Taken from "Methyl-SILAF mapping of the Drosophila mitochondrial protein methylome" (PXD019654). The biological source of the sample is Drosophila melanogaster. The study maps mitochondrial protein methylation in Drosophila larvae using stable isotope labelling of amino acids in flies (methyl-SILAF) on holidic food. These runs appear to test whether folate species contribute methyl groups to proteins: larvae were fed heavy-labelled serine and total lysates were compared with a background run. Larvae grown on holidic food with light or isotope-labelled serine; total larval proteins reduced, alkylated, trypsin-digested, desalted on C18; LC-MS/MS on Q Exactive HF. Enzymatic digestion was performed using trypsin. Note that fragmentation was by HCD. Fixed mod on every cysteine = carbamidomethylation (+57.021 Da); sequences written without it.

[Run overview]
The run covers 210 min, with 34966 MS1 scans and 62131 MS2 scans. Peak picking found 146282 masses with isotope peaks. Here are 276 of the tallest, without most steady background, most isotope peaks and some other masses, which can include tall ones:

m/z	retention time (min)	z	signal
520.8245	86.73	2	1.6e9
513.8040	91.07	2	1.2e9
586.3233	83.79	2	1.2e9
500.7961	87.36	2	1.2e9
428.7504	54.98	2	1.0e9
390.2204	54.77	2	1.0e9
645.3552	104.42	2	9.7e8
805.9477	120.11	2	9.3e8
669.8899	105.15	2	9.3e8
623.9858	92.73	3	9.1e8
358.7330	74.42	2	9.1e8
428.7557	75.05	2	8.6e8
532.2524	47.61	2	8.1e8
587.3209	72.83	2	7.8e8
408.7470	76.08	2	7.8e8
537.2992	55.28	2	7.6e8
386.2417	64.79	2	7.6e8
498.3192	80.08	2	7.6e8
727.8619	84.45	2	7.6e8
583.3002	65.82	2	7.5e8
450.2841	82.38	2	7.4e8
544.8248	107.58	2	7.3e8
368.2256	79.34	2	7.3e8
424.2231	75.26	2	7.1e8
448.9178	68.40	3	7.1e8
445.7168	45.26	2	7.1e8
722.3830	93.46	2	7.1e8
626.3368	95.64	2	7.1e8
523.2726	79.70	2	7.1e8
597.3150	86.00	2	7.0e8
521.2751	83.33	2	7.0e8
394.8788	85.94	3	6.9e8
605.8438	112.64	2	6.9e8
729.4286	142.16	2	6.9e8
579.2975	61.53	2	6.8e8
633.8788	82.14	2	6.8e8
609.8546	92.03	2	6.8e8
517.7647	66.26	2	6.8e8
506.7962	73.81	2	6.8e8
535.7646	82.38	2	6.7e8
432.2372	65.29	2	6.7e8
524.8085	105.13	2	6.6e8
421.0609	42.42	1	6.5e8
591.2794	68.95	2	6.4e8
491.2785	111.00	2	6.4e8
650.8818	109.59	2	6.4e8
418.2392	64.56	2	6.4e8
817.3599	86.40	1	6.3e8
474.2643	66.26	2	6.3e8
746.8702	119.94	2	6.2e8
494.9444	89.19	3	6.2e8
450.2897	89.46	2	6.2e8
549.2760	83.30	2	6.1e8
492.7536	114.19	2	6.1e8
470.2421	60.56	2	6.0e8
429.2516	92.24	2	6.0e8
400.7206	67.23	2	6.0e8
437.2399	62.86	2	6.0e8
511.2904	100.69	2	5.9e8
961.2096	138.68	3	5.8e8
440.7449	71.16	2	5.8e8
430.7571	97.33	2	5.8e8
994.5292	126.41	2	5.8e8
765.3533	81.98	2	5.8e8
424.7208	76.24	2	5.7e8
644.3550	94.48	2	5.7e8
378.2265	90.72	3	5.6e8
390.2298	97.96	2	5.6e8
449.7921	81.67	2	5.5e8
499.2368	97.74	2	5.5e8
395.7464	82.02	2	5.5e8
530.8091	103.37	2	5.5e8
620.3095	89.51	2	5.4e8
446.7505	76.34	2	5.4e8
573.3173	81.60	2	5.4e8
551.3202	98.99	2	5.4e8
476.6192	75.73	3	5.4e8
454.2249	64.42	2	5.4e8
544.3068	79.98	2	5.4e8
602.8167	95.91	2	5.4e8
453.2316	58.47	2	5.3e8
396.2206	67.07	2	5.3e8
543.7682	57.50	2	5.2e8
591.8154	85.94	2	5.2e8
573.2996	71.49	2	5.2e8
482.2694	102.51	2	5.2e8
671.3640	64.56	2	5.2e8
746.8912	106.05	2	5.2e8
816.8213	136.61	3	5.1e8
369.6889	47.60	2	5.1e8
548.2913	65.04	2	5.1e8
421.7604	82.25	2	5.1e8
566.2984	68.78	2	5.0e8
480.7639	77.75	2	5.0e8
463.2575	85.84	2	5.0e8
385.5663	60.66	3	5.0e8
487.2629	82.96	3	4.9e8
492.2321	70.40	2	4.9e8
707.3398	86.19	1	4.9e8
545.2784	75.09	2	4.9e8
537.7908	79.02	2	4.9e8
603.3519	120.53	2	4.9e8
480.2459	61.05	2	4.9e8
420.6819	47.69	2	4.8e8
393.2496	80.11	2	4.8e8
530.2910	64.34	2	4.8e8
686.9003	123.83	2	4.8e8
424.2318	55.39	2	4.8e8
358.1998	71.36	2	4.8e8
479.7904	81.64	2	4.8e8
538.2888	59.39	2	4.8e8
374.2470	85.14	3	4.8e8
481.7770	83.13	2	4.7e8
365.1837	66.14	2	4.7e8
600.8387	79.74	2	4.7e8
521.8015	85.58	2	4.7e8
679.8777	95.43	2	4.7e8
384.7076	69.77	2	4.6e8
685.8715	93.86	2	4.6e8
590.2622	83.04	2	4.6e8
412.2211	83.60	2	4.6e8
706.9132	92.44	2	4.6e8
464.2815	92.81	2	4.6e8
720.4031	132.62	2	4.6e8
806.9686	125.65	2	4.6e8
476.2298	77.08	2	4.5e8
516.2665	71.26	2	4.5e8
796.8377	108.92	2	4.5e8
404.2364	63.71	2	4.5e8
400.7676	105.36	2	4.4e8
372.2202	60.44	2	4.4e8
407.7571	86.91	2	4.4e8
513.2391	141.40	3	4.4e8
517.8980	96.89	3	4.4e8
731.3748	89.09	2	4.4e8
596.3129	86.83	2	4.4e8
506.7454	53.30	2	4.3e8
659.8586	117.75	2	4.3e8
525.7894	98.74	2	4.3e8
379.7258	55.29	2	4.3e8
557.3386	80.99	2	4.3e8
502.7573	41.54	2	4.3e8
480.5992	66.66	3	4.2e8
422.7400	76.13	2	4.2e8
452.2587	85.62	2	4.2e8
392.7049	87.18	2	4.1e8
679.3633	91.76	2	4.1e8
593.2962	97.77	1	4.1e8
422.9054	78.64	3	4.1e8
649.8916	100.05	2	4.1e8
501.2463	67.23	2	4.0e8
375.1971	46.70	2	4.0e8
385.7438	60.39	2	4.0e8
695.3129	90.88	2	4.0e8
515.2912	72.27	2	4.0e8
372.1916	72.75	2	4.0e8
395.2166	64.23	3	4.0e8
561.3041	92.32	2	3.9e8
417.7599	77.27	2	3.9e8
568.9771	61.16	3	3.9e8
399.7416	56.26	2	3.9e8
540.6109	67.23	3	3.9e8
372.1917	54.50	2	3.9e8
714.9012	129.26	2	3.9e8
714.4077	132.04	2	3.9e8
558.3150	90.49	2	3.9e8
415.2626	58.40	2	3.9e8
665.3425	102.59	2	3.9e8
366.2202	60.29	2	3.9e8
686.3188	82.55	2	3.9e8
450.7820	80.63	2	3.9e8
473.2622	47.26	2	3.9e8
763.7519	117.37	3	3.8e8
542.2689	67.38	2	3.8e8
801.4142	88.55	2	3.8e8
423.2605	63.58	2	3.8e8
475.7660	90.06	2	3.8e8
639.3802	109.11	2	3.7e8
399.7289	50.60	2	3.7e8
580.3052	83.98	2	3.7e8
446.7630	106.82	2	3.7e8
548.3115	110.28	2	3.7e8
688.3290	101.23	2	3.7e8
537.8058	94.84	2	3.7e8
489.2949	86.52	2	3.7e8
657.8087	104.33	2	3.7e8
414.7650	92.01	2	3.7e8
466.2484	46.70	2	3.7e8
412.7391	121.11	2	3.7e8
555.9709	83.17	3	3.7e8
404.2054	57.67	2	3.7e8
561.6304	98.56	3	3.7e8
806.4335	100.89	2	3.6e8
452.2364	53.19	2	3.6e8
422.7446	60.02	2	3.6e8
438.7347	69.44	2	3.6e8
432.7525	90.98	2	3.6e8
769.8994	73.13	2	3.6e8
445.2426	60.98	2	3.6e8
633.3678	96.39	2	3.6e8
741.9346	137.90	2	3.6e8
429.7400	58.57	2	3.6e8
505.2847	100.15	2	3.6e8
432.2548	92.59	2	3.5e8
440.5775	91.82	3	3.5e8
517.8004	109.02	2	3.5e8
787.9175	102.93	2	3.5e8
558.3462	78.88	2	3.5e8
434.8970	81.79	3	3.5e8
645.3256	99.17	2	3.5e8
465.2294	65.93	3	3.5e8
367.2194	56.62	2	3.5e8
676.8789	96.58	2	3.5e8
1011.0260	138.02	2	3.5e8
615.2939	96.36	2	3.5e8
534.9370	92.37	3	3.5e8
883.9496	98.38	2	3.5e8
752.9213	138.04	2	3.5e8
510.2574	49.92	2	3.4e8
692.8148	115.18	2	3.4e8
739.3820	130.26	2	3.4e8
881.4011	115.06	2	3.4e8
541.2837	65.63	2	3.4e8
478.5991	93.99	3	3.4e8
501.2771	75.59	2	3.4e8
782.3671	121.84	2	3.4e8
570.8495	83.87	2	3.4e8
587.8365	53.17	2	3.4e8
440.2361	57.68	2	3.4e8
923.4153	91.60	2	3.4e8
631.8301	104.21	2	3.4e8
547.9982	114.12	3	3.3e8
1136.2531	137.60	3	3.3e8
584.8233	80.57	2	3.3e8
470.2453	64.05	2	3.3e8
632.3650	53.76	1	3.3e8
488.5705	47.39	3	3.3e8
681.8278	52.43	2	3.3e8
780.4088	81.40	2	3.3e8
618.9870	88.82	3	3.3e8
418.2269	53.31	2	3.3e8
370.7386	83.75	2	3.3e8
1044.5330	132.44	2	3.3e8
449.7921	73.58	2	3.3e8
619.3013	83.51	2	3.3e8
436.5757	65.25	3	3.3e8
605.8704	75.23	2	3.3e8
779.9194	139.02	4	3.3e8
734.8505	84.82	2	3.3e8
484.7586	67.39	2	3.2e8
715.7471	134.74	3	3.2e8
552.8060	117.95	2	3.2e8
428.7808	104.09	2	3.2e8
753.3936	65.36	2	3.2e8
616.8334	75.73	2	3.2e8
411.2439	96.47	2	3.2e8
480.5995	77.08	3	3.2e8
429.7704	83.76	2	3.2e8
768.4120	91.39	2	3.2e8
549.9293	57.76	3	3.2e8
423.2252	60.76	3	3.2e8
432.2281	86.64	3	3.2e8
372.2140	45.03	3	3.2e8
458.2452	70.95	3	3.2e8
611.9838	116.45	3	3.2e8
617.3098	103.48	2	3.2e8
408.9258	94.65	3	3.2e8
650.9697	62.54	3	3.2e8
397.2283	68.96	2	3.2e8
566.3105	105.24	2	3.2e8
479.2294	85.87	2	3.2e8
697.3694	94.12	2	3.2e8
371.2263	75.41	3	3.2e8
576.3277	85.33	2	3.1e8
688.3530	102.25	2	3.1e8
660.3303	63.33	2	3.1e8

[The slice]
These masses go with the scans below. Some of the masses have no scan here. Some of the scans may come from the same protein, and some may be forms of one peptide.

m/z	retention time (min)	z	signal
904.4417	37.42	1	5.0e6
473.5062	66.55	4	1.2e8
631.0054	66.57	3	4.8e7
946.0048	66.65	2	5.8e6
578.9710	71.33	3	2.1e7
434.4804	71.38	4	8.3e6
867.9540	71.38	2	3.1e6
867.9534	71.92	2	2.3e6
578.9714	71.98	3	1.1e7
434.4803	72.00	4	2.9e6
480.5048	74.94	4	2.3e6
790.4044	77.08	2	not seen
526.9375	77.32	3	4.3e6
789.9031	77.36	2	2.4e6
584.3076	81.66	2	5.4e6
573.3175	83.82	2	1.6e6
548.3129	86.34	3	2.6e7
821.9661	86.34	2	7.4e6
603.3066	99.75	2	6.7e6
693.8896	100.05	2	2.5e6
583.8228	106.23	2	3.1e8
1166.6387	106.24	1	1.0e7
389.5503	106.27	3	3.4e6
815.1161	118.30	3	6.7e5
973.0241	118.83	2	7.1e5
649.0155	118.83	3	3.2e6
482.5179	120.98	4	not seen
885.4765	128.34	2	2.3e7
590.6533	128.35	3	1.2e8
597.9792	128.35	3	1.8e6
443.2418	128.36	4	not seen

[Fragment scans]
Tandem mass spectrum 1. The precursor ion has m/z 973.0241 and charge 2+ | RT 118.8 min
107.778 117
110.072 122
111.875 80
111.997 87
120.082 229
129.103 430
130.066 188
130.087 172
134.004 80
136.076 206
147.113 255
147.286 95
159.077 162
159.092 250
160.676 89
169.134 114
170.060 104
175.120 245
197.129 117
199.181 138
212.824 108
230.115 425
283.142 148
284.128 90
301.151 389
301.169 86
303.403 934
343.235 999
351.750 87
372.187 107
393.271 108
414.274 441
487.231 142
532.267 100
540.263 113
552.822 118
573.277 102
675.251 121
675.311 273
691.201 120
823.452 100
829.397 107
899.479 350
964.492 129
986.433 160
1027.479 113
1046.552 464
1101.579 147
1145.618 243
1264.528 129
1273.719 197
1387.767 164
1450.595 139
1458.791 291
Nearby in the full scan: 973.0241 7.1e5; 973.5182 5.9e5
Putative peptide: SAAAWANKVFQDEIAPVK (confidence 0.90)
Source protein: Acetyl-CoA acetyltransferase 1, isoform A (Acat1, Q9W3N9)
Assigned peaks:
y1: 147.11
y3: 343.24
y4: 414.27
y10: 1145.62
y11: 1273.72
y12: 1387.77
y13: 1458.79
b2: 159.08
b3: 230.12
b4: 301.15
b5: 487.23
b9: 899.48
b10: 1046.55
y1-H2O: 129.10
y1-NH3: 130.09
b4-H2O: 283.14
b6-H2O: 540.26
precursor-NH3++: 964.49
PV-CO internal: 169.13
PV internal: 197.13
Imm-F: 120.08
Imm-W: 159.09

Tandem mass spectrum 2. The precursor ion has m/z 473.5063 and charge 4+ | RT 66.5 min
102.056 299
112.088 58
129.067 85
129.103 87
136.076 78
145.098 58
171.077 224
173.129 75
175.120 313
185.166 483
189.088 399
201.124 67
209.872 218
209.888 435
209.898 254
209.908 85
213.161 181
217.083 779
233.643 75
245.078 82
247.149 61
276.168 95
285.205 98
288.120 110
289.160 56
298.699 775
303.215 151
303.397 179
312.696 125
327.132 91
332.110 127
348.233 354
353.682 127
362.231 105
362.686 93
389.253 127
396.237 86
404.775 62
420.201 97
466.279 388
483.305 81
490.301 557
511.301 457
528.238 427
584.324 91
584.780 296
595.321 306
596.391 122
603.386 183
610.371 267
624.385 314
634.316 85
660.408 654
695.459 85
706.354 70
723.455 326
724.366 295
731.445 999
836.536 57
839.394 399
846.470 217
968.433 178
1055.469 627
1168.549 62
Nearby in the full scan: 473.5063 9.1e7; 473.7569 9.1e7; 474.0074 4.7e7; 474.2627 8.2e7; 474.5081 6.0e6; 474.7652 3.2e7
Putative peptide: RKPEIVISEDEEYKR (confidence 0.99)
Source protein: Acetyl-CoA acetyltransferase 1, isoform A (Acat1, Q9W3N9)
Assigned peaks:
y1: 175.12
y2: 303.22
y3: 466.28
y3++: 233.64
y4: 595.32
y5: 724.37
y5++: 362.69
y6: 839.39
y6++: 420.20
y7: 968.43
y8: 1055.47
y8++: 528.24
y9: 1168.55
y9++: 584.78
y10++: 634.32
b2: 285.21
b4: 511.30
b5: 624.39
b5++: 312.70
b6: 723.46
b6++: 362.23
b7: 836.54
b10++: 584.32
y4-H2O++: 289.16
y5-H2O: 706.35
y5-H2O++: 353.68
b4-H2O++: 247.15
a4: 483.31
a5: 596.39
a6: 695.46
SED internal: 332.11
Imm-E: 102.06
Imm-R-NH3: 112.09
Imm-Y: 136.08

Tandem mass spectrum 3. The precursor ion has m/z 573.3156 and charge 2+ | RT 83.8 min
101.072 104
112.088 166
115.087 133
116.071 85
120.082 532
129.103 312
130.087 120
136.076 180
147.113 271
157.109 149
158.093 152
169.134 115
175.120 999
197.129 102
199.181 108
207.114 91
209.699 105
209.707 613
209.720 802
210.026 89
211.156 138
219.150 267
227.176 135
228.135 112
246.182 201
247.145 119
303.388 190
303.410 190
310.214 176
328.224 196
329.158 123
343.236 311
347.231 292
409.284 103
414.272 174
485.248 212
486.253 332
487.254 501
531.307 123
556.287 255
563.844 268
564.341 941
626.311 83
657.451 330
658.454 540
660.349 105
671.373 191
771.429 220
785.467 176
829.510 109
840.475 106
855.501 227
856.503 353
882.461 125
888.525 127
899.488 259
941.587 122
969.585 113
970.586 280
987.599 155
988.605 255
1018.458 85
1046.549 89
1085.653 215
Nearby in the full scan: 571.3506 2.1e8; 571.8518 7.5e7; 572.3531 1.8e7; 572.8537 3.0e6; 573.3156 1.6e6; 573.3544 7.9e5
Compared with scan 1, this peptide measures about 799.42 Da lighter. Recurring here: that scan's y1, y3 and y4.
Putative peptide: VFQDEIAPVK (confidence 0.99)
Source protein: Acetyl-CoA acetyltransferase 1, isoform A (Acat1, Q9W3N9)
Assigned peaks:
y1: 147.11
y2: 246.18
y3: 343.24
y4: 414.27
y7: 771.43
y8: 899.49
y9: 1046.55
b2: 247.15
y1-H2O: 129.10
y1-NH3: 130.09
y8-NH3: 882.46
a2: 219.15
Imm-Q: 101.07
Imm-F: 120.08

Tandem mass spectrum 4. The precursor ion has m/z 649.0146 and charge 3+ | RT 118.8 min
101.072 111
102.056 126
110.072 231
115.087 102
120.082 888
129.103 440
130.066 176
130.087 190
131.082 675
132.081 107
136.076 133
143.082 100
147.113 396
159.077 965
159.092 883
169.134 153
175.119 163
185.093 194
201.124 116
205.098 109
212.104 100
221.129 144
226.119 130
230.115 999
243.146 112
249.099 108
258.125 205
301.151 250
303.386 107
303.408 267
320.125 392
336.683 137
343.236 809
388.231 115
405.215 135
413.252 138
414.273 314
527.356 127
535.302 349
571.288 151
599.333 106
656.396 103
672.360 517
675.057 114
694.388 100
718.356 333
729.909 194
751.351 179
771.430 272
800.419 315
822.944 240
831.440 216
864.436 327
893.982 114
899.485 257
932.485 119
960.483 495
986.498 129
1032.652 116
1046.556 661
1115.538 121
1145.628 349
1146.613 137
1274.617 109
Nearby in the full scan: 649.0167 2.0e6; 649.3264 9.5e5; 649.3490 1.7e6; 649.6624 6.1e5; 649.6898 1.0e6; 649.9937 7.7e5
The same neutral mass as scan 1, in a different charge state and at about the same time. The peaks in common include that scan's b3, b4, b9, b10, y1, y3, y4 and y10.
Putative peptide: SAAAWANKVFQDEIAPVK (confidence 0.99)
Source protein: Acetyl-CoA acetyltransferase 1, isoform A (Acat1, Q9W3N9)
Assigned peaks:
y1: 147.11
y3: 343.24
y4: 414.27
y5: 527.36
y6: 656.40
y7: 771.43
y10: 1145.63
y12++: 694.39
y13++: 729.91
y14++: 822.94
y16++: 893.98
b2: 159.08
b3: 230.12
b4: 301.15
b9: 899.49
b10: 1046.56
y1-H2O: 129.10
y1-NH3: 130.09
b3-H2O: 212.10
a2: 131.08
AA-CO internal: 115.09
AA internal: 143.08
NK internal: 243.15
AW internal: 258.13
ANKV internal: 413.25
Imm-Q: 101.07
Imm-E: 102.06
Imm-F: 120.08
Imm-W: 159.09
Likely interfering peptide: ARVDEFLEWQHFNVR, 3+, precursor 649.33. Ions: y1 175.12, y3 388.23, y4 535.30, b5 571.29, y5 672.36, b6 718.36, y6 800.42, b7 831.44, b8 960.48, y7 986.50, y8 1115.54, b10 1274.62

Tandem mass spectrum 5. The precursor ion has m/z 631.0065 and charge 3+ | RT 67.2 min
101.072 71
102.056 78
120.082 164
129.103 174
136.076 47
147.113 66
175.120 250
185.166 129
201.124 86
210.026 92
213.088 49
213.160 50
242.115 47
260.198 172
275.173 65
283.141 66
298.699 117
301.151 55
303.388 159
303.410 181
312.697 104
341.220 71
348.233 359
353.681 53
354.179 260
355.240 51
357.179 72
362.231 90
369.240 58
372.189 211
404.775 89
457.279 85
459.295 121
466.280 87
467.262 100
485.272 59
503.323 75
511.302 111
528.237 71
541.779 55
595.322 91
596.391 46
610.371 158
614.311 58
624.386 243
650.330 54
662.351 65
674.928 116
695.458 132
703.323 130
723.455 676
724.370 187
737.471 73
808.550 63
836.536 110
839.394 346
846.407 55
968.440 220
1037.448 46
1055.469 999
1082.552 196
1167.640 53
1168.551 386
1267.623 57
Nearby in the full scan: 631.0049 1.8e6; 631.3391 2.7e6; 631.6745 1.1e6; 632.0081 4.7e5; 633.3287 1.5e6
Same neutral mass as scan 2, in a different charge state. Shared peaks include scan 2's y3, y4, y5, y6, y7, y8, y8++ and y9.
Putative peptide: RKPEIVISEDEEYKR (confidence 0.99)
Source protein: Acetyl-CoA acetyltransferase 1, isoform A (Acat1, Q9W3N9)
Assigned peaks:
y1: 175.12
y3: 466.28
y4: 595.32
y5: 724.37
y6: 839.39
y7: 968.44
y8: 1055.47
y8++: 528.24
y9: 1168.55
y10: 1267.62
b4: 511.30
b5: 624.39
b5++: 312.70
b6: 723.46
b6++: 362.23
b7: 836.54
b10: 1167.64
y5-H2O++: 353.68
a5: 596.39
a6: 695.46
a7: 808.55
IV-CO internal: 185.17
IS internal: 201.12
IV internal: 213.16
Imm-E: 102.06
Imm-Y: 136.08

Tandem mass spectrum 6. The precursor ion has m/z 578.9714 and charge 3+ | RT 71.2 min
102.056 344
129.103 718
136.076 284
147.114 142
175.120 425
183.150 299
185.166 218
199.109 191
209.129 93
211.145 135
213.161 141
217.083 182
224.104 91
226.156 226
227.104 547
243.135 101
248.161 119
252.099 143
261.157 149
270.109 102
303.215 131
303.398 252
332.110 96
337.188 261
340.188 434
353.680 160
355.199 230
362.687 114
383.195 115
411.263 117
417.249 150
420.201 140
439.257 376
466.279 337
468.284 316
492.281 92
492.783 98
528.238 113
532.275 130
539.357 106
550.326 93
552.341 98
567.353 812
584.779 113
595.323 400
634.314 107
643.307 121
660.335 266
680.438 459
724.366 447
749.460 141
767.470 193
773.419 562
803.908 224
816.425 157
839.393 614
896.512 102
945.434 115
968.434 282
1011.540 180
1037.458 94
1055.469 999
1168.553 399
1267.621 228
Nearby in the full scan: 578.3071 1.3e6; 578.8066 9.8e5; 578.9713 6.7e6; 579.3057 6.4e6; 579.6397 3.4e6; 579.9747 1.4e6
Relative to scan 2, this peptide measures about 156.10 Da lighter. Shared peaks include scan 2's y6, y6++, y7, y8, y8++, y9, y9++ and y10++. Moved by the same mass: that scan's b4 to 355.20 (b3 here), b5 to 468.28 (b4 here), b6 to 567.35 (b5 here), b7 to 680.44 (b6 here).
Putative peptide: KPEIVISEDEEYKR (confidence 0.99)
Source protein: Acetyl-CoA acetyltransferase 1, isoform A (Acat1, Q9W3N9)
Assigned peaks:
y1: 175.12
y2: 303.22
y3: 466.28
y4: 595.32
y5: 724.37
y5++: 362.69
y6: 839.39
y6++: 420.20
y7: 968.43
y8: 1055.47
y8++: 528.24
y9: 1168.55
y9++: 584.78
y10: 1267.62
y10++: 634.31
y13++: 803.91
b2: 226.16
b3: 355.20
b4: 468.28
b5: 567.35
b6: 680.44
b7: 767.47
b8: 896.51
b9: 1011.54
y5-H2O++: 353.68
y8-H2O: 1037.46
b2-NH3: 209.13
b3-H2O: 337.19
b5-NH3: 550.33
b7-H2O: 749.46
a5: 539.36
IV-CO internal: 185.17
PE-CO internal: 199.11
IV internal: 213.16
SE internal: 217.08
PE internal: 227.10
EI internal: 243.14
SED internal: 332.11
PEI internal: 340.19
PEIV internal: 439.26
PEIVI internal: 552.34
Imm-E: 102.06
Imm-Y: 136.08
Likely interfering peptide: DGPILQDGVNK, 2+, precursor 578.31. Ions: y1 147.11, y2 261.16, b3 270.11, b4 383.20, y4 417.25, y5 532.28, y6 660.34, y7 773.42

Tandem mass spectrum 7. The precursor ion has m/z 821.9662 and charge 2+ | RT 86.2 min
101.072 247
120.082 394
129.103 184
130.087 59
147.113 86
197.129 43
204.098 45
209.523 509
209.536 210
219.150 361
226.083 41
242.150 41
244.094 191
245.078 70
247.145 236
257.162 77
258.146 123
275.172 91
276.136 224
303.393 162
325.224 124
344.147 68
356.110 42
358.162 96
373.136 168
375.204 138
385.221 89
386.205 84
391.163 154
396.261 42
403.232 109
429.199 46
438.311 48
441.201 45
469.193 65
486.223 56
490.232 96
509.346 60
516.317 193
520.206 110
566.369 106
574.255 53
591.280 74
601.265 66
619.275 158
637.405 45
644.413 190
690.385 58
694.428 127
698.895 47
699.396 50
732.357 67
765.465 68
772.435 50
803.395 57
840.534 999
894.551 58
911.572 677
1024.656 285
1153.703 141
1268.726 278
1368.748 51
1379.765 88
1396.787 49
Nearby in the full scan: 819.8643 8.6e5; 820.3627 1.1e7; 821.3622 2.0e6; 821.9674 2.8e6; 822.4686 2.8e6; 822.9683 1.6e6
Compared with scan 3, the neutral mass is about 497.30 Da heavier. Recurring here: scan 3's b2 and y1. Shifted by that mass: that scan's y3 to 840.53 (y7 here), y4 to 911.57 (y8 here), y7 to 1268.73 (y11 here), y8 to 1396.79 (y12 here).
Putative peptide: VFQDEIAPVKIQQK (confidence 0.99)
Source protein: Acetyl-CoA acetyltransferase 1, isoform A (Acat1, Q9W3N9)
Assigned peaks:
y1: 147.11
y2: 275.17
y3: 403.23
y4: 516.32
y5: 644.41
y7: 840.53
y8: 911.57
y9: 1024.66
y10: 1153.70
y11: 1268.73
y12: 1396.79
y12++: 698.90
y13++: 772.44
b2: 247.15
b3: 375.20
b4: 490.23
b5: 619.28
b6: 732.36
b7: 803.40
b12: 1368.75
y1-H2O: 129.10
y1-NH3: 130.09
y2-H2O: 257.16
y2-NH3: 258.15
y3-H2O: 385.22
y3-NH3: 386.21
y8-NH3: 894.55
y12-NH3: 1379.77
y12-NH3++: 690.39
b5-H2O: 601.27
a2: 219.15
a5: 591.28
PV internal: 197.13
IQ internal: 242.15
QD internal: 244.09
DE internal: 245.08
FQ internal: 276.14
PVK internal: 325.22
DEI internal: 358.16
QDE internal: 373.14
FQD internal: 391.16
APVK internal: 396.26
DEIA internal: 429.20
PVKI internal: 438.31
QDEI internal: 486.22
FQDE internal: 520.21
PVKIQ internal: 566.37
PVKIQQ internal: 694.43
Imm-Q: 101.07
Imm-F: 120.08
y12++ isotope: 699.40

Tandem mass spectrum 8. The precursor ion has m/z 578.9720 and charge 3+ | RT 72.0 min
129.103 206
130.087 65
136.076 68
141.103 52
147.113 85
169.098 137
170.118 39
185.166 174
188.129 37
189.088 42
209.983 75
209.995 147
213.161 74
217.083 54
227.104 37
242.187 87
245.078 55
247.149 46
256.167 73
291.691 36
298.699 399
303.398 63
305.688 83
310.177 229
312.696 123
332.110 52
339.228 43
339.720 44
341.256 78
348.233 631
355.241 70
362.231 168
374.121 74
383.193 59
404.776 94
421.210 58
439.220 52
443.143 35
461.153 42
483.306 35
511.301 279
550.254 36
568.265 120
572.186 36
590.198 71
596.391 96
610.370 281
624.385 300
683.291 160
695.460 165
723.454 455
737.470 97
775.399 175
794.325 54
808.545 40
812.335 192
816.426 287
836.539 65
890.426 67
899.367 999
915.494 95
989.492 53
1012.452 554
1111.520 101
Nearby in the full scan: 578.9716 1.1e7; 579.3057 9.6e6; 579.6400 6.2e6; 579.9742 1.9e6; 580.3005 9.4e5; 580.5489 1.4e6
Compared with scan 2, this peptide measures about 156.10 Da lighter. The peaks in common include that scan's b4, b5, b5++, b6, b6++ and b7. Moved by the same mass: that scan's y2 to 147.11 (y1 here), y3 to 310.18 (y2 here), y4 to 439.22 (y3 here), y5 to 568.27 (y4 here), y6 to 683.29 (y5 here).
Putative peptide: RKPEIVISEDEEYK (confidence 0.99)
Source protein: Acetyl-CoA acetyltransferase 1, isoform A (Acat1, Q9W3N9)
Assigned peaks:
y1: 147.11
y2: 310.18
y3: 439.22
y4: 568.27
y5: 683.29
y6: 812.34
y7: 899.37
y8: 1012.45
y9: 1111.52
b4: 511.30
b5: 624.39
b5++: 312.70
b6: 723.45
b6++: 362.23
b7: 836.54
y1-H2O: 129.10
y1-NH3: 130.09
y3-H2O: 421.21
y4-H2O: 550.25
y6-H2O: 794.33
b4-H2O++: 247.15
a4: 483.31
a5: 596.39
a6: 695.46
a7: 808.55
IV-CO internal: 185.17
SE-CO internal: 189.09
IV internal: 213.16
SE internal: 217.08
PE internal: 227.10
ED internal: 245.08
SED internal: 332.11
EDE internal: 374.12
SEDE internal: 461.15
Imm-Y: 136.08

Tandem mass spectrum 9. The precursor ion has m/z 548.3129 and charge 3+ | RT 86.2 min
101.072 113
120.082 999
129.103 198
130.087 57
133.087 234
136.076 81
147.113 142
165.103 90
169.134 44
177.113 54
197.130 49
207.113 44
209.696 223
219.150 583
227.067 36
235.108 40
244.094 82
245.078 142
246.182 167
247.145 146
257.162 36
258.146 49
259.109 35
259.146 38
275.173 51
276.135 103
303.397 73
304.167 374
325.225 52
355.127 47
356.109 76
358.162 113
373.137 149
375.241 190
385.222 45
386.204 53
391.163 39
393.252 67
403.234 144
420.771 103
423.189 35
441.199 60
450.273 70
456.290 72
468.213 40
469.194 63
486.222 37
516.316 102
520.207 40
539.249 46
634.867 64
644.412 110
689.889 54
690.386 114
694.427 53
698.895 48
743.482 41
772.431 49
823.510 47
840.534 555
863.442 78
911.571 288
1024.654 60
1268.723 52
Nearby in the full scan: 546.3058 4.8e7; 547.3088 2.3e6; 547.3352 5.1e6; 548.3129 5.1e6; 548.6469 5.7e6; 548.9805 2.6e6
Same neutral mass as scan 7, at another charge and at about the same time. Shared peaks include that scan's y4, y5, y7, y8, y9, y11, y12++ and y13++.
Putative peptide: VFQDEIAPVKIQQK (confidence 0.99)
Source protein: Acetyl-CoA acetyltransferase 1, isoform A (Acat1, Q9W3N9)
Assigned peaks:
y1: 147.11
y2: 275.17
y3: 403.23
y4: 516.32
y5: 644.41
y6: 743.48
y7: 840.53
y7++: 420.77
y8: 911.57
y8++: 456.29
y9: 1024.65
y11: 1268.72
y11++: 634.87
y12++: 698.90
y13++: 772.43
b2: 247.15
y1-H2O: 129.10
y1-NH3: 130.09
y2-H2O: 257.16
y2-NH3: 258.15
y3-H2O: 385.22
y3-NH3: 386.20
y7-NH3: 823.51
y12-H2O++: 689.89
y12-NH3++: 690.39
a2: 219.15
PV-CO internal: 169.13
PV internal: 197.13
DE-H2O internal: 227.07
QD internal: 244.09
DE internal: 245.08
FQ internal: 276.14
PVK internal: 325.23
QDE-H2O internal: 355.13
DEI internal: 358.16
QDE internal: 373.14
FQD internal: 391.16
QDEI internal: 486.22
FQDE internal: 520.21
PVKIQQ internal: 694.43
Imm-Q: 101.07
Imm-F: 120.08

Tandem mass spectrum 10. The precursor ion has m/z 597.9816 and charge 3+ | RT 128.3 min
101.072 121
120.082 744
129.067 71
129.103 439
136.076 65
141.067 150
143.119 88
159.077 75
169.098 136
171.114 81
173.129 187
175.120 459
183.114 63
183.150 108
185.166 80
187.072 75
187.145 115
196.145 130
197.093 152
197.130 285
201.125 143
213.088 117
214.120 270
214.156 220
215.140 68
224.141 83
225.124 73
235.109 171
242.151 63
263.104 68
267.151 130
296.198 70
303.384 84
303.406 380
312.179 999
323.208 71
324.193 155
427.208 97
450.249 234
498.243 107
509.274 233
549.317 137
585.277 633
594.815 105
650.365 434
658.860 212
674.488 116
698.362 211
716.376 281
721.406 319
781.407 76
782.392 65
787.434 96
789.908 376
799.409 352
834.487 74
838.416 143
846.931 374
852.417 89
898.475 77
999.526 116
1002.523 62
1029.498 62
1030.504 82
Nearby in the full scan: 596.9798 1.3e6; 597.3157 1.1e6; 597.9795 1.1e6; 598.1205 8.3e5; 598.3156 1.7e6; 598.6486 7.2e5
Putative peptide: unidentified

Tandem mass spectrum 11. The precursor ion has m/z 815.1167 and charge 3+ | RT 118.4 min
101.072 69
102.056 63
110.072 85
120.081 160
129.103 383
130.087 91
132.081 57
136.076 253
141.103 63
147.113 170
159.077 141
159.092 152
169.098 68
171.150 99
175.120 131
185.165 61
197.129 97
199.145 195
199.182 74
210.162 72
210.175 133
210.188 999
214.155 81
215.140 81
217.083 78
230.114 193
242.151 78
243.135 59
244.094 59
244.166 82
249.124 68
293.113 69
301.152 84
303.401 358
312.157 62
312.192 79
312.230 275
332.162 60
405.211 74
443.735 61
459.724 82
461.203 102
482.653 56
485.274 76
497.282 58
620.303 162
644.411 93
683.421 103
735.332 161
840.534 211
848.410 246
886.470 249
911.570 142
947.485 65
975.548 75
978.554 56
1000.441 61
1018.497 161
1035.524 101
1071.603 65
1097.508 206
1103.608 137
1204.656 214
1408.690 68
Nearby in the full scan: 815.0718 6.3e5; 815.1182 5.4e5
Putative peptide: SAAAWANKVFQDEIAPVKIQQK as its M+1 isotope (confidence 0.90)
Source protein: Acetyl-CoA acetyltransferase 1, isoform A (Acat1, Q9W3N9)
Assigned peaks:
y1: 147.11
y5: 644.41
y7: 840.53
y8: 911.57
y17++: 978.55
b2: 159.08
b3: 230.11
b4: 301.15
y1-H2O: 129.10
y1-NH3: 130.09
Imm-Q: 101.07
Imm-E: 102.06
Imm-F: 120.08
Imm-W: 159.09

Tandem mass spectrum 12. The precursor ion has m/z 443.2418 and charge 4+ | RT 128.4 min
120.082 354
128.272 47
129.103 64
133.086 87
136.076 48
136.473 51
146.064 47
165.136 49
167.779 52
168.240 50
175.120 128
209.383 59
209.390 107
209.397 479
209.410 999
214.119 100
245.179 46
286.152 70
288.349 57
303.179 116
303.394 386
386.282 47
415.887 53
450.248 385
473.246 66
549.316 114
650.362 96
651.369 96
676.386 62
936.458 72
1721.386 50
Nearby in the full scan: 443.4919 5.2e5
Putative peptide: VNFDKFGQLATVFQR (confidence 0.99)
Source protein: Acetyl-CoA acetyltransferase 1, isoform A (Acat1, Q9W3N9)
Assigned peaks:
y1: 175.12
y2: 303.18
y3: 450.25
y4: 549.32
y5: 650.36
b2: 214.12
b8: 936.46
y2-NH3: 286.15
Imm-F: 120.08

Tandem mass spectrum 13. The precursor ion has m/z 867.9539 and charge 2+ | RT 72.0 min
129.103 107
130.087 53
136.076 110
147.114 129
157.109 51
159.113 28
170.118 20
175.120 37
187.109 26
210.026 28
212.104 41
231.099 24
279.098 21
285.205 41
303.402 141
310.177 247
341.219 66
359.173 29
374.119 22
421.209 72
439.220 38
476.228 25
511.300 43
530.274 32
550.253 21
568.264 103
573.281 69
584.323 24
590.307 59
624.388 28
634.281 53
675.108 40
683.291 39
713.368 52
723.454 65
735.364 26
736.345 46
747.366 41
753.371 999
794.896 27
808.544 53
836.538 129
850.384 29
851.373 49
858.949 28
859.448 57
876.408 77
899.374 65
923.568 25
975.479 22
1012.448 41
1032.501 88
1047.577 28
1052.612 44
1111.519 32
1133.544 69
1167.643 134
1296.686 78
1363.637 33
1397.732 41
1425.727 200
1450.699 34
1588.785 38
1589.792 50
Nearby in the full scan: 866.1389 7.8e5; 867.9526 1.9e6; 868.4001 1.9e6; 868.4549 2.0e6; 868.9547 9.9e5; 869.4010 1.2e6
Same neutral mass as scan 8, in a different charge state and at about the same time. Recurring here: that scan's y1, y2, y3, y4, y5, y7, y8 and y9.
Putative peptide: RKPEIVISEDEEYK (confidence 0.99)
Source protein: Acetyl-CoA acetyltransferase 1, isoform A (Acat1, Q9W3N9)
Assigned peaks:
y1: 147.11
y2: 310.18
y3: 439.22
y4: 568.26
y5: 683.29
y7: 899.37
y8: 1012.45
y9: 1111.52
y12: 1450.70
b2: 285.21
b4: 511.30
b5: 624.39
b6: 723.45
b7: 836.54
b8: 923.57
b9: 1052.61
b10: 1167.64
b10++: 584.32
b11: 1296.69
b12: 1425.73
b12++: 713.37
b13: 1588.79
b13++: 794.90
y1-H2O: 129.10
y1-NH3: 130.09
y3-H2O: 421.21
y4-H2O: 550.25
a7: 808.54
a12: 1397.73
precursor-H2O++: 858.95
precursor-NH3++: 859.45
EDE internal: 374.12
Imm-Y: 136.08
b13 isotope: 1589.79

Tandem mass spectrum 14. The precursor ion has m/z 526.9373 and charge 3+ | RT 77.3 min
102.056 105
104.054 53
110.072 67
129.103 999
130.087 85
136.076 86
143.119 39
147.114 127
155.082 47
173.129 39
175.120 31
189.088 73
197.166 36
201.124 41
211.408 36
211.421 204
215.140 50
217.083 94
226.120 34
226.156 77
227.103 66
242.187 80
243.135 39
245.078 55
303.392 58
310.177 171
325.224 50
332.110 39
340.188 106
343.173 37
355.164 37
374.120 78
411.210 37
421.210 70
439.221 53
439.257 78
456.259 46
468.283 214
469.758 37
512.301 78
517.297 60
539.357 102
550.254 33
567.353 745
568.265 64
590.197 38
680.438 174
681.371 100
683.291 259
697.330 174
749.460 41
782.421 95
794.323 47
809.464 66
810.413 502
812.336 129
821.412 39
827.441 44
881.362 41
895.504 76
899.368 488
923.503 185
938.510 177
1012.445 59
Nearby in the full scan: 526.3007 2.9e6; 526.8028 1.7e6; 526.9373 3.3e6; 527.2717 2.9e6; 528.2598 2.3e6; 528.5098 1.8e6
Relative to scan 6, the neutral mass is about 156.10 Da lighter. Shared peaks include scan 6's b2, b4, b5 and b6. Moved by the same mass: that scan's y2 to 147.11 (y1 here), y3 to 310.18 (y2 here), y4 to 439.22 (y3 here), y5 to 568.27 (y4 here), y6 to 683.29 (y5 here).
Putative peptide: KPEIVISEDEEYK (confidence 0.99)
Source protein: Acetyl-CoA acetyltransferase 1, isoform A (Acat1, Q9W3N9)
Assigned peaks:
y1: 147.11
y2: 310.18
y3: 439.22
y4: 568.27
y5: 683.29
y6: 812.34
y7: 899.37
y8: 1012.45
b2: 226.16
b4: 468.28
b5: 567.35
b6: 680.44
y1-H2O: 129.10
y1-NH3: 130.09
y3-H2O: 421.21
y4-H2O: 550.25
y6-H2O: 794.32
y7-H2O: 881.36
b7-H2O: 749.46
a5: 539.36
SED internal: 332.11
PEI internal: 340.19
EDE internal: 374.12
PEIV internal: 439.26
Imm-E: 102.06
Imm-Y: 136.08

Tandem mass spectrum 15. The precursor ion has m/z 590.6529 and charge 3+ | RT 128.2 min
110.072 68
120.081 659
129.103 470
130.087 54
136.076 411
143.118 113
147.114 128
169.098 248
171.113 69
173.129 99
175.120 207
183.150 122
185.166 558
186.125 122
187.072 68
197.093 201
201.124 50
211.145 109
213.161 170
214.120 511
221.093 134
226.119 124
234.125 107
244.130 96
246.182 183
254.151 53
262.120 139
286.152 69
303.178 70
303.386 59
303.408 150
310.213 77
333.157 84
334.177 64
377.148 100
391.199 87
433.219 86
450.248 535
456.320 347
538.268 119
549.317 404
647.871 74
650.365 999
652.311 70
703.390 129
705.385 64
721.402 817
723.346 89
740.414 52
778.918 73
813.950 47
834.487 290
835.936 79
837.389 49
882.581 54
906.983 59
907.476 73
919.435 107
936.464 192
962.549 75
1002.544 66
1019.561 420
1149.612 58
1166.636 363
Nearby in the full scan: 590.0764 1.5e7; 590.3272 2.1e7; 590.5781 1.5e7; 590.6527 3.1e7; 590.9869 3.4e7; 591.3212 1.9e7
Same neutral mass as scan 12, in a different charge state and at about the same time. Recurring here: scan 12's b2, b8, y1, y2, y3, y4 and y5.
Putative peptide: VNFDKFGQLATVFQR (confidence 0.99)
Source protein: Acetyl-CoA acetyltransferase 1, isoform A (Acat1, Q9W3N9)
Assigned peaks:
y1: 175.12
y2: 303.18
y3: 450.25
y4: 549.32
y5: 650.37
y6: 721.40
y7: 834.49
y8: 962.55
y9: 1019.56
y10: 1166.64
y11++: 647.87
y12++: 705.39
y13++: 778.92
y14++: 835.94
b2: 214.12
b8: 936.46
y2-NH3: 286.15
y3-NH3: 433.22
y6-H2O: 703.39
y9-NH3: 1002.54
y10-NH3: 1149.61
b2-NH3: 197.09
b8-NH3: 919.44
a2: 186.13
TV-CO internal: 173.13
TV internal: 201.12
NF-CO internal: 234.13
DK internal: 244.13
NF internal: 262.12
FGQ internal: 333.16
NFD internal: 377.15
FDK internal: 391.20
FDKF internal: 538.27
Imm-F: 120.08

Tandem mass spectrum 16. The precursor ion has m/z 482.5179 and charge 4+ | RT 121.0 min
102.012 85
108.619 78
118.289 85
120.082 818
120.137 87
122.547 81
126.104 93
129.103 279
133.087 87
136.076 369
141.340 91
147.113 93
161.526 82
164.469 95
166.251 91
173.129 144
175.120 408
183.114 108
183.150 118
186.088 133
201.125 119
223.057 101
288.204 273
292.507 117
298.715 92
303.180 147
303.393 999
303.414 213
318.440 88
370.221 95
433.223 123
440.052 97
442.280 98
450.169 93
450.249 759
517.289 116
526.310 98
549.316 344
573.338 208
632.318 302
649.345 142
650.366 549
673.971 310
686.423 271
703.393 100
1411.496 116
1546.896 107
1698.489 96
Putative peptide: RVNFDKFGQLATVFQR as its M+1 isotope (confidence 0.99)
Source protein: Acetyl-CoA acetyltransferase 1, isoform A (Acat1, Q9W3N9)
Assigned peaks:
y1: 175.12
y2: 303.18
y3: 450.25
y4: 549.32
y5: 650.37
b3: 370.22
b4: 517.29
b5: 632.32
y3-NH3: 433.22
y6-H2O: 703.39
Imm-F: 120.08

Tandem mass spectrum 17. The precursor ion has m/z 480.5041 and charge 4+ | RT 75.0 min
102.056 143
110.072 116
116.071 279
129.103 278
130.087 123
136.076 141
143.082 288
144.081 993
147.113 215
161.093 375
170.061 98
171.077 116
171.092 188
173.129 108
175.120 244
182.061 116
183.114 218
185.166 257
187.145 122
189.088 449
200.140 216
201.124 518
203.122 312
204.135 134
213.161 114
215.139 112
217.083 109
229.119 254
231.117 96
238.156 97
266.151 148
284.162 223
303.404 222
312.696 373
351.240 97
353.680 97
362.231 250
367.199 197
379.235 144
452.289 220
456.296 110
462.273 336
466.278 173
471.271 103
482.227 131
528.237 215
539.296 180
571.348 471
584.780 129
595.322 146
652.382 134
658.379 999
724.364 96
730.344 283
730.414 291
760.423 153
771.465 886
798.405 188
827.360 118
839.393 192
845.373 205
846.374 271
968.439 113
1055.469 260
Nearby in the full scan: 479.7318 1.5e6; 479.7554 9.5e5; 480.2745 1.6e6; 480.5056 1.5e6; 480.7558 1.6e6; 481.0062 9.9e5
Putative peptide: (+27.99)-RKPEIVISEDEEYKR (confidence 0.25); alternatively none of these (confidence 0.75)
Source protein: Acetyl-CoA acetyltransferase 1, isoform A (Acat1, Q9W3N9), if the peptide is right
Assigned peaks:
y1: 175.12
y3: 466.28
y4: 595.32
y5: 724.36
y6: 839.39
y7: 968.44
y8: 1055.47
y8++: 528.24
y9++: 584.78
b4: 539.30
b5: 652.38
y5-H2O++: 353.68
Imm-E: 102.06
Imm-Y: 136.08

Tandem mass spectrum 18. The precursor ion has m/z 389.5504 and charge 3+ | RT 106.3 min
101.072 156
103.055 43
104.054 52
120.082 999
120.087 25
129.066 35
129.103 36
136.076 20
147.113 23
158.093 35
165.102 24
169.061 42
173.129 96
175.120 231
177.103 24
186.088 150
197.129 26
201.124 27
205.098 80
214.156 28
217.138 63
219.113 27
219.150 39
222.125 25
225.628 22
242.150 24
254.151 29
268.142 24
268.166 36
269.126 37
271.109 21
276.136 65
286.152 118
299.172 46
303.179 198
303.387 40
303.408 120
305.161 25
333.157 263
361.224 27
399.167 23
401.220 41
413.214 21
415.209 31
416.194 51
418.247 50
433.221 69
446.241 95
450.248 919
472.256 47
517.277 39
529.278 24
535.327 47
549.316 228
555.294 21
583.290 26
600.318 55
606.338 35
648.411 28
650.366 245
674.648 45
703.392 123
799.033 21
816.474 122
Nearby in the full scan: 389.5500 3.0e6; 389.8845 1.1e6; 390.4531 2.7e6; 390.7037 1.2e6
Compared with scan 15, the neutral mass is about 603.31 Da lighter. The peaks in common include that scan's y1, y2, y3, y4 and y5. Moved by the same mass: that scan's b8 to 333.16 (b3 here).
Putative peptide: FGQLATVFQR (confidence 0.99)
Source protein: Acetyl-CoA acetyltransferase 1, isoform A (Acat1, Q9W3N9)
Assigned peaks:
y1: 175.12
y2: 303.18
y3: 450.25
y3++: 225.63
y4: 549.32
y5: 650.37
b2: 205.10
b3: 333.16
b4: 446.24
b5: 517.28
y1-NH3: 158.09
y2-NH3: 286.15
y3-NH3: 433.22
y6-H2O: 703.39
y7-H2O: 816.47
b6-H2O: 600.32
a2: 177.10
a3: 305.16
a4: 418.25
TV-CO internal: 173.13
GQ internal: 186.09
TV internal: 201.12
QL-CO internal: 214.16
QL internal: 242.15
FQ internal: 276.14
GQL internal: 299.17
Imm-Q: 101.07
Imm-F: 120.08

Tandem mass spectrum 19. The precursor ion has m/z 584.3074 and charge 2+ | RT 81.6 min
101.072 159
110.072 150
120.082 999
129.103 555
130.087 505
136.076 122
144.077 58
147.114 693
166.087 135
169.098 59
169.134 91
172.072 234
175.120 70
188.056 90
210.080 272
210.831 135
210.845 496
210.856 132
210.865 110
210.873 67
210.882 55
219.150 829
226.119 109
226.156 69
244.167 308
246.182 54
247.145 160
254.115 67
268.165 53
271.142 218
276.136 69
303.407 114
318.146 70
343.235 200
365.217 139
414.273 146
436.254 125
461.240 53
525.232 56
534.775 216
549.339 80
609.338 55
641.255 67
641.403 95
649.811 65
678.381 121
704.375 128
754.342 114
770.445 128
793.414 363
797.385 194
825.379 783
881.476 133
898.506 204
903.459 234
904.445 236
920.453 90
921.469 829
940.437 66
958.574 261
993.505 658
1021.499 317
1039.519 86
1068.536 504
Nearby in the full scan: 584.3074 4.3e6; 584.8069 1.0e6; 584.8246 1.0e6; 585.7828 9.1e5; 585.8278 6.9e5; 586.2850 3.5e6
Relative to scan 3, the neutral mass is about 21.98 Da heavier. Recurring here: scan 3's b2, y1, y2, y3 and y4. Moved by the same mass: that scan's y7 to 793.41, y8 to 921.47, y9 to 1068.54.
Putative peptide: VFQDEIAPVK with a sodium ion in place of a proton (+21.982 Da) (unlocalised) (confidence 0.90)
Source protein: Acetyl-CoA acetyltransferase 1, isoform A (Acat1, Q9W3N9)
Assigned peaks:
y1: 147.11
y2: 246.18
y3: 343.24
y4: 414.27
y7: 793.41
y8: 921.47
y8++: 461.24
y9: 1068.54
y9++: 534.78
b2: 247.15
b5: 641.26
b6: 754.34
b7: 825.38
b9: 1021.50
y1-H2O: 129.10
y1-NH3: 130.09
y8-H2O: 903.46
y8-NH3: 904.45
a2: 219.15
a7: 797.39
a9: 993.51
AP internal: 169.10
APV internal: 268.17
FQ internal: 276.14
Imm-Q: 101.07
Imm-F: 120.08

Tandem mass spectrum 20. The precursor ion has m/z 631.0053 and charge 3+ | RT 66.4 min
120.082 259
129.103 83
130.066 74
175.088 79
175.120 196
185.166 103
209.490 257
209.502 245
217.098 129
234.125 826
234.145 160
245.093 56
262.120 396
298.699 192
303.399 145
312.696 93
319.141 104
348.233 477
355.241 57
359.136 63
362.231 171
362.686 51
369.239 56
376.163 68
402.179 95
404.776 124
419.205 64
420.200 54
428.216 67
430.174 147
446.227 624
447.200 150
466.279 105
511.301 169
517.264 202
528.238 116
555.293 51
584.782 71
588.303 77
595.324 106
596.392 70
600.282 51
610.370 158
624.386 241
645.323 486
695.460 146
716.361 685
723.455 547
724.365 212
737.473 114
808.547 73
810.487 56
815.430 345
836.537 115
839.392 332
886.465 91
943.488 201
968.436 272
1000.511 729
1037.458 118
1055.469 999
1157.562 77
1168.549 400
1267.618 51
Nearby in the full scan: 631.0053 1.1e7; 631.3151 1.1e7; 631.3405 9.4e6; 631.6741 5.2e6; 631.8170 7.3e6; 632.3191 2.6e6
The same neutral mass as scan 2, in a different charge state and at about the same time. The peaks in common include that scan's y5++, y6, y6++, y7, y8, y8++, y9 and y9++.
Putative peptide: RKPEIVISEDEEYKR (confidence 0.99)
Source protein: Acetyl-CoA acetyltransferase 1, isoform A (Acat1, Q9W3N9)
Assigned peaks:
y1: 175.12
y3: 466.28
y4: 595.32
y5: 724.37
y5++: 362.69
y6: 839.39
y6++: 420.20
y7: 968.44
y8: 1055.47
y8++: 528.24
y9: 1168.55
y9++: 584.78
y10: 1267.62
b4: 511.30
b5: 624.39
b5++: 312.70
b6: 723.46
b6++: 362.23
b7: 836.54
y8-H2O: 1037.46
a5: 596.39
a6: 695.46
a7: 808.55

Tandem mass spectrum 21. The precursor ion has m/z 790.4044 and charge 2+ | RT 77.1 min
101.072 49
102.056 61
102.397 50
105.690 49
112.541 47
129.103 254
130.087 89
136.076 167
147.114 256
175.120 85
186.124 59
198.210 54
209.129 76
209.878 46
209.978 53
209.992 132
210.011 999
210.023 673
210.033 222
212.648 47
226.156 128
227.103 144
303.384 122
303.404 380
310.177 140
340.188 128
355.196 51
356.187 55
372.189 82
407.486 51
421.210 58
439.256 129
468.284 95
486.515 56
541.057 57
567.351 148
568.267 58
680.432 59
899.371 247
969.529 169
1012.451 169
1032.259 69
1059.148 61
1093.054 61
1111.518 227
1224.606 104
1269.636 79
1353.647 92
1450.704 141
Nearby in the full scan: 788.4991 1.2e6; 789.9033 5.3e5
Putative peptide: KPEIVISEDEEYK as its M+1 isotope (confidence 0.99)
Source protein: Acetyl-CoA acetyltransferase 1, isoform A (Acat1, Q9W3N9)
Assigned peaks:
y1: 147.11
y2: 310.18
y4: 568.27
y7: 899.37
y8: 1012.45
y9: 1111.52
y10: 1224.61
y11: 1353.65
y12: 1450.70
b2: 226.16
b3: 355.20
b4: 468.28
b5: 567.35
b6: 680.43
b11: 1269.64
y1-H2O: 129.10
y1-NH3: 130.09
y3-H2O: 421.21
b2-NH3: 209.13
PEI internal: 340.19
PEIV internal: 439.26
Imm-E: 102.06
Imm-Y: 136.08

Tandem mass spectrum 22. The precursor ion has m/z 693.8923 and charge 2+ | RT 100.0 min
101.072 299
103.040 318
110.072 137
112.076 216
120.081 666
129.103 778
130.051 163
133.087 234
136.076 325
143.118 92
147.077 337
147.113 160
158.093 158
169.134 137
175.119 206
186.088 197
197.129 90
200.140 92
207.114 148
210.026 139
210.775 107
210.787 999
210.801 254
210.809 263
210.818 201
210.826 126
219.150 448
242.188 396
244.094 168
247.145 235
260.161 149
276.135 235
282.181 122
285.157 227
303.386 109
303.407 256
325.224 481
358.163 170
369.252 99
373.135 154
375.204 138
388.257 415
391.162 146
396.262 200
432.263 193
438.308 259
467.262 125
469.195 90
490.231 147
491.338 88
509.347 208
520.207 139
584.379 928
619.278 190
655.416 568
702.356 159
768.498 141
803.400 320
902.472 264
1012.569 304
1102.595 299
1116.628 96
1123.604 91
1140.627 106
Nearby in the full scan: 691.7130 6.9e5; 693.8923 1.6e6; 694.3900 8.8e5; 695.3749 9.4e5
Compared with scan 3, this peptide measures about 241.15 Da heavier. The peaks in common include that scan's b2. Shifted by that mass: that scan's y1 to 388.26 (y3 here), y3 to 584.38 (y5 here), y4 to 655.42 (y6 here), y7 to 1012.57 (y9 here), y8 to 1140.63 (y10 here).
Putative peptide: VFQDEIAPVKIQ (confidence 0.99)
Source protein: Acetyl-CoA acetyltransferase 1, isoform A (Acat1, Q9W3N9)
Assigned peaks:
y1: 147.08
y2: 260.16
y3: 388.26
y5: 584.38
y6: 655.42
y7: 768.50
y9: 1012.57
y10: 1140.63
b2: 247.15
b3: 375.20
b4: 490.23
b5: 619.28
b7: 803.40
y1-NH3: 130.05
y10-NH3: 1123.60
a2: 219.15
IAP internal: 282.18
PVK internal: 325.22
DEI internal: 358.16
QDE internal: 373.14
FQD internal: 391.16
APVK internal: 396.26
PVKI internal: 438.31
FQDE internal: 520.21
Imm-Q: 101.07
Imm-F: 120.08

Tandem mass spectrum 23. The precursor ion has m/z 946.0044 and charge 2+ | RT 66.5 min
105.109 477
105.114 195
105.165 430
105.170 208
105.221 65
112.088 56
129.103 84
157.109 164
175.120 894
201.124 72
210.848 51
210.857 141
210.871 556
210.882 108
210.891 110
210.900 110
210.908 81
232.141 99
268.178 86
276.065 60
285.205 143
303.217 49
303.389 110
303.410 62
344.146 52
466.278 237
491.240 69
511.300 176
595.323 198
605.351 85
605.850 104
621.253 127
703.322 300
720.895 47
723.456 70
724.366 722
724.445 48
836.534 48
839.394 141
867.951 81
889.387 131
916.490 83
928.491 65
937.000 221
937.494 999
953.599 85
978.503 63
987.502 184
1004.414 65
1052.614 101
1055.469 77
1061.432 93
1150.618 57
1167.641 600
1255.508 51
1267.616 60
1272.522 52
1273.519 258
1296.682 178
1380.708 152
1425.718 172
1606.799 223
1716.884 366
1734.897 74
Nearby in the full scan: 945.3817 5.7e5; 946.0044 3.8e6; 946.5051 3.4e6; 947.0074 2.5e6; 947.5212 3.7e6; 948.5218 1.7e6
Same neutral mass as scan 20, at another charge and at about the same time. The peaks in common include scan 20's b7, y1, y3, y4, y5, y6, y8 and y10.
Putative peptide: RKPEIVISEDEEYKR (confidence 0.99)
Source protein: Acetyl-CoA acetyltransferase 1, isoform A (Acat1, Q9W3N9)
Assigned peaks:
y1: 175.12
y2: 303.22
y3: 466.28
y4: 595.32
y5: 724.37
y6: 839.39
y8: 1055.47
y10: 1267.62
y11: 1380.71
y13: 1606.80
y14: 1734.90
y14++: 867.95
b2: 285.21
b4: 511.30
b6: 723.46
b7: 836.53
b9: 1052.61
b10: 1167.64
b11: 1296.68
b12: 1425.72
b14: 1716.88
y1-H2O: 157.11
b2-NH3: 268.18
b10-NH3: 1150.62
precursor-H2O++: 937.00
precursor-NH3++: 937.49
IS internal: 201.12
Imm-R-NH3: 112.09

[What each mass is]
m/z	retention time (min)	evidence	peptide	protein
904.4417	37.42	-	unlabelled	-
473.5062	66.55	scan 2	RKPEIVISEDEEYKR	Acat1
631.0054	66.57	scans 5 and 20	RKPEIVISEDEEYKR	Acat1
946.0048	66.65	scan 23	RKPEIVISEDEEYKR	Acat1
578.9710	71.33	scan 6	KPEIVISEDEEYKR	Acat1
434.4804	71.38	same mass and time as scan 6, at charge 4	KPEIVISEDEEYKR	Acat1
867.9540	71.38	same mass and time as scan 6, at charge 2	KPEIVISEDEEYKR	Acat1
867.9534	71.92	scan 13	RKPEIVISEDEEYK	Acat1
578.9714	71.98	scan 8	RKPEIVISEDEEYK	Acat1
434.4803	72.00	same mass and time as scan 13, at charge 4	RKPEIVISEDEEYK	Acat1
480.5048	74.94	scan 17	(+27.99)-RKPEIVISEDEEYKR (only a guess)	Acat1, if the peptide is right
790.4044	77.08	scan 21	KPEIVISEDEEYK as its M+1 isotope	Acat1
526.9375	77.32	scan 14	KPEIVISEDEEYK	Acat1
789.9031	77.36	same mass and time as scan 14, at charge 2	KPEIVISEDEEYK	Acat1
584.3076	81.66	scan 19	VFQDEIAPVK + a sodium ion in place of a proton (+21.982 Da) (site open)	Acat1
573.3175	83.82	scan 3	VFQDEIAPVK	Acat1
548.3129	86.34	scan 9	VFQDEIAPVKIQQK	Acat1
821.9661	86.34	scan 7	VFQDEIAPVKIQQK	Acat1
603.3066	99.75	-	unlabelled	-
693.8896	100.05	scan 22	VFQDEIAPVKIQ	Acat1
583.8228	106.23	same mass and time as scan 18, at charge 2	FGQLATVFQR	Acat1
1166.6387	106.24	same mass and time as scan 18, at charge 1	FGQLATVFQR	Acat1
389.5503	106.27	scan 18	FGQLATVFQR	Acat1
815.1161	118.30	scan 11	SAAAWANKVFQDEIAPVKIQQK as its M+1 isotope	Acat1
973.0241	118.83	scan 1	SAAAWANKVFQDEIAPVK	Acat1
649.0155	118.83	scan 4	SAAAWANKVFQDEIAPVK	Acat1
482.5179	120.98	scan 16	RVNFDKFGQLATVFQR as its M+1 isotope	Acat1
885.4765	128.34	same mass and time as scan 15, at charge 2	VNFDKFGQLATVFQR	Acat1
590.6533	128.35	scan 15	VNFDKFGQLATVFQR	Acat1
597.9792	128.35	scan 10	unlabelled	-
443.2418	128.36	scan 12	VNFDKFGQLATVFQR	Acat1

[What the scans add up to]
- Scans 1, 2, 3, 4, 5, 6, 7, 8, 9, 11, 12, 13, 14, 15, 16, 18, 19, 20, 21, 22 and 23: 12 peptides of Acetyl-CoA acetyltransferase 1, isoform A (Acat1, Q9W3N9). These scans cover residues 205-256 of its 410 residues. Scan 17 may belong here too.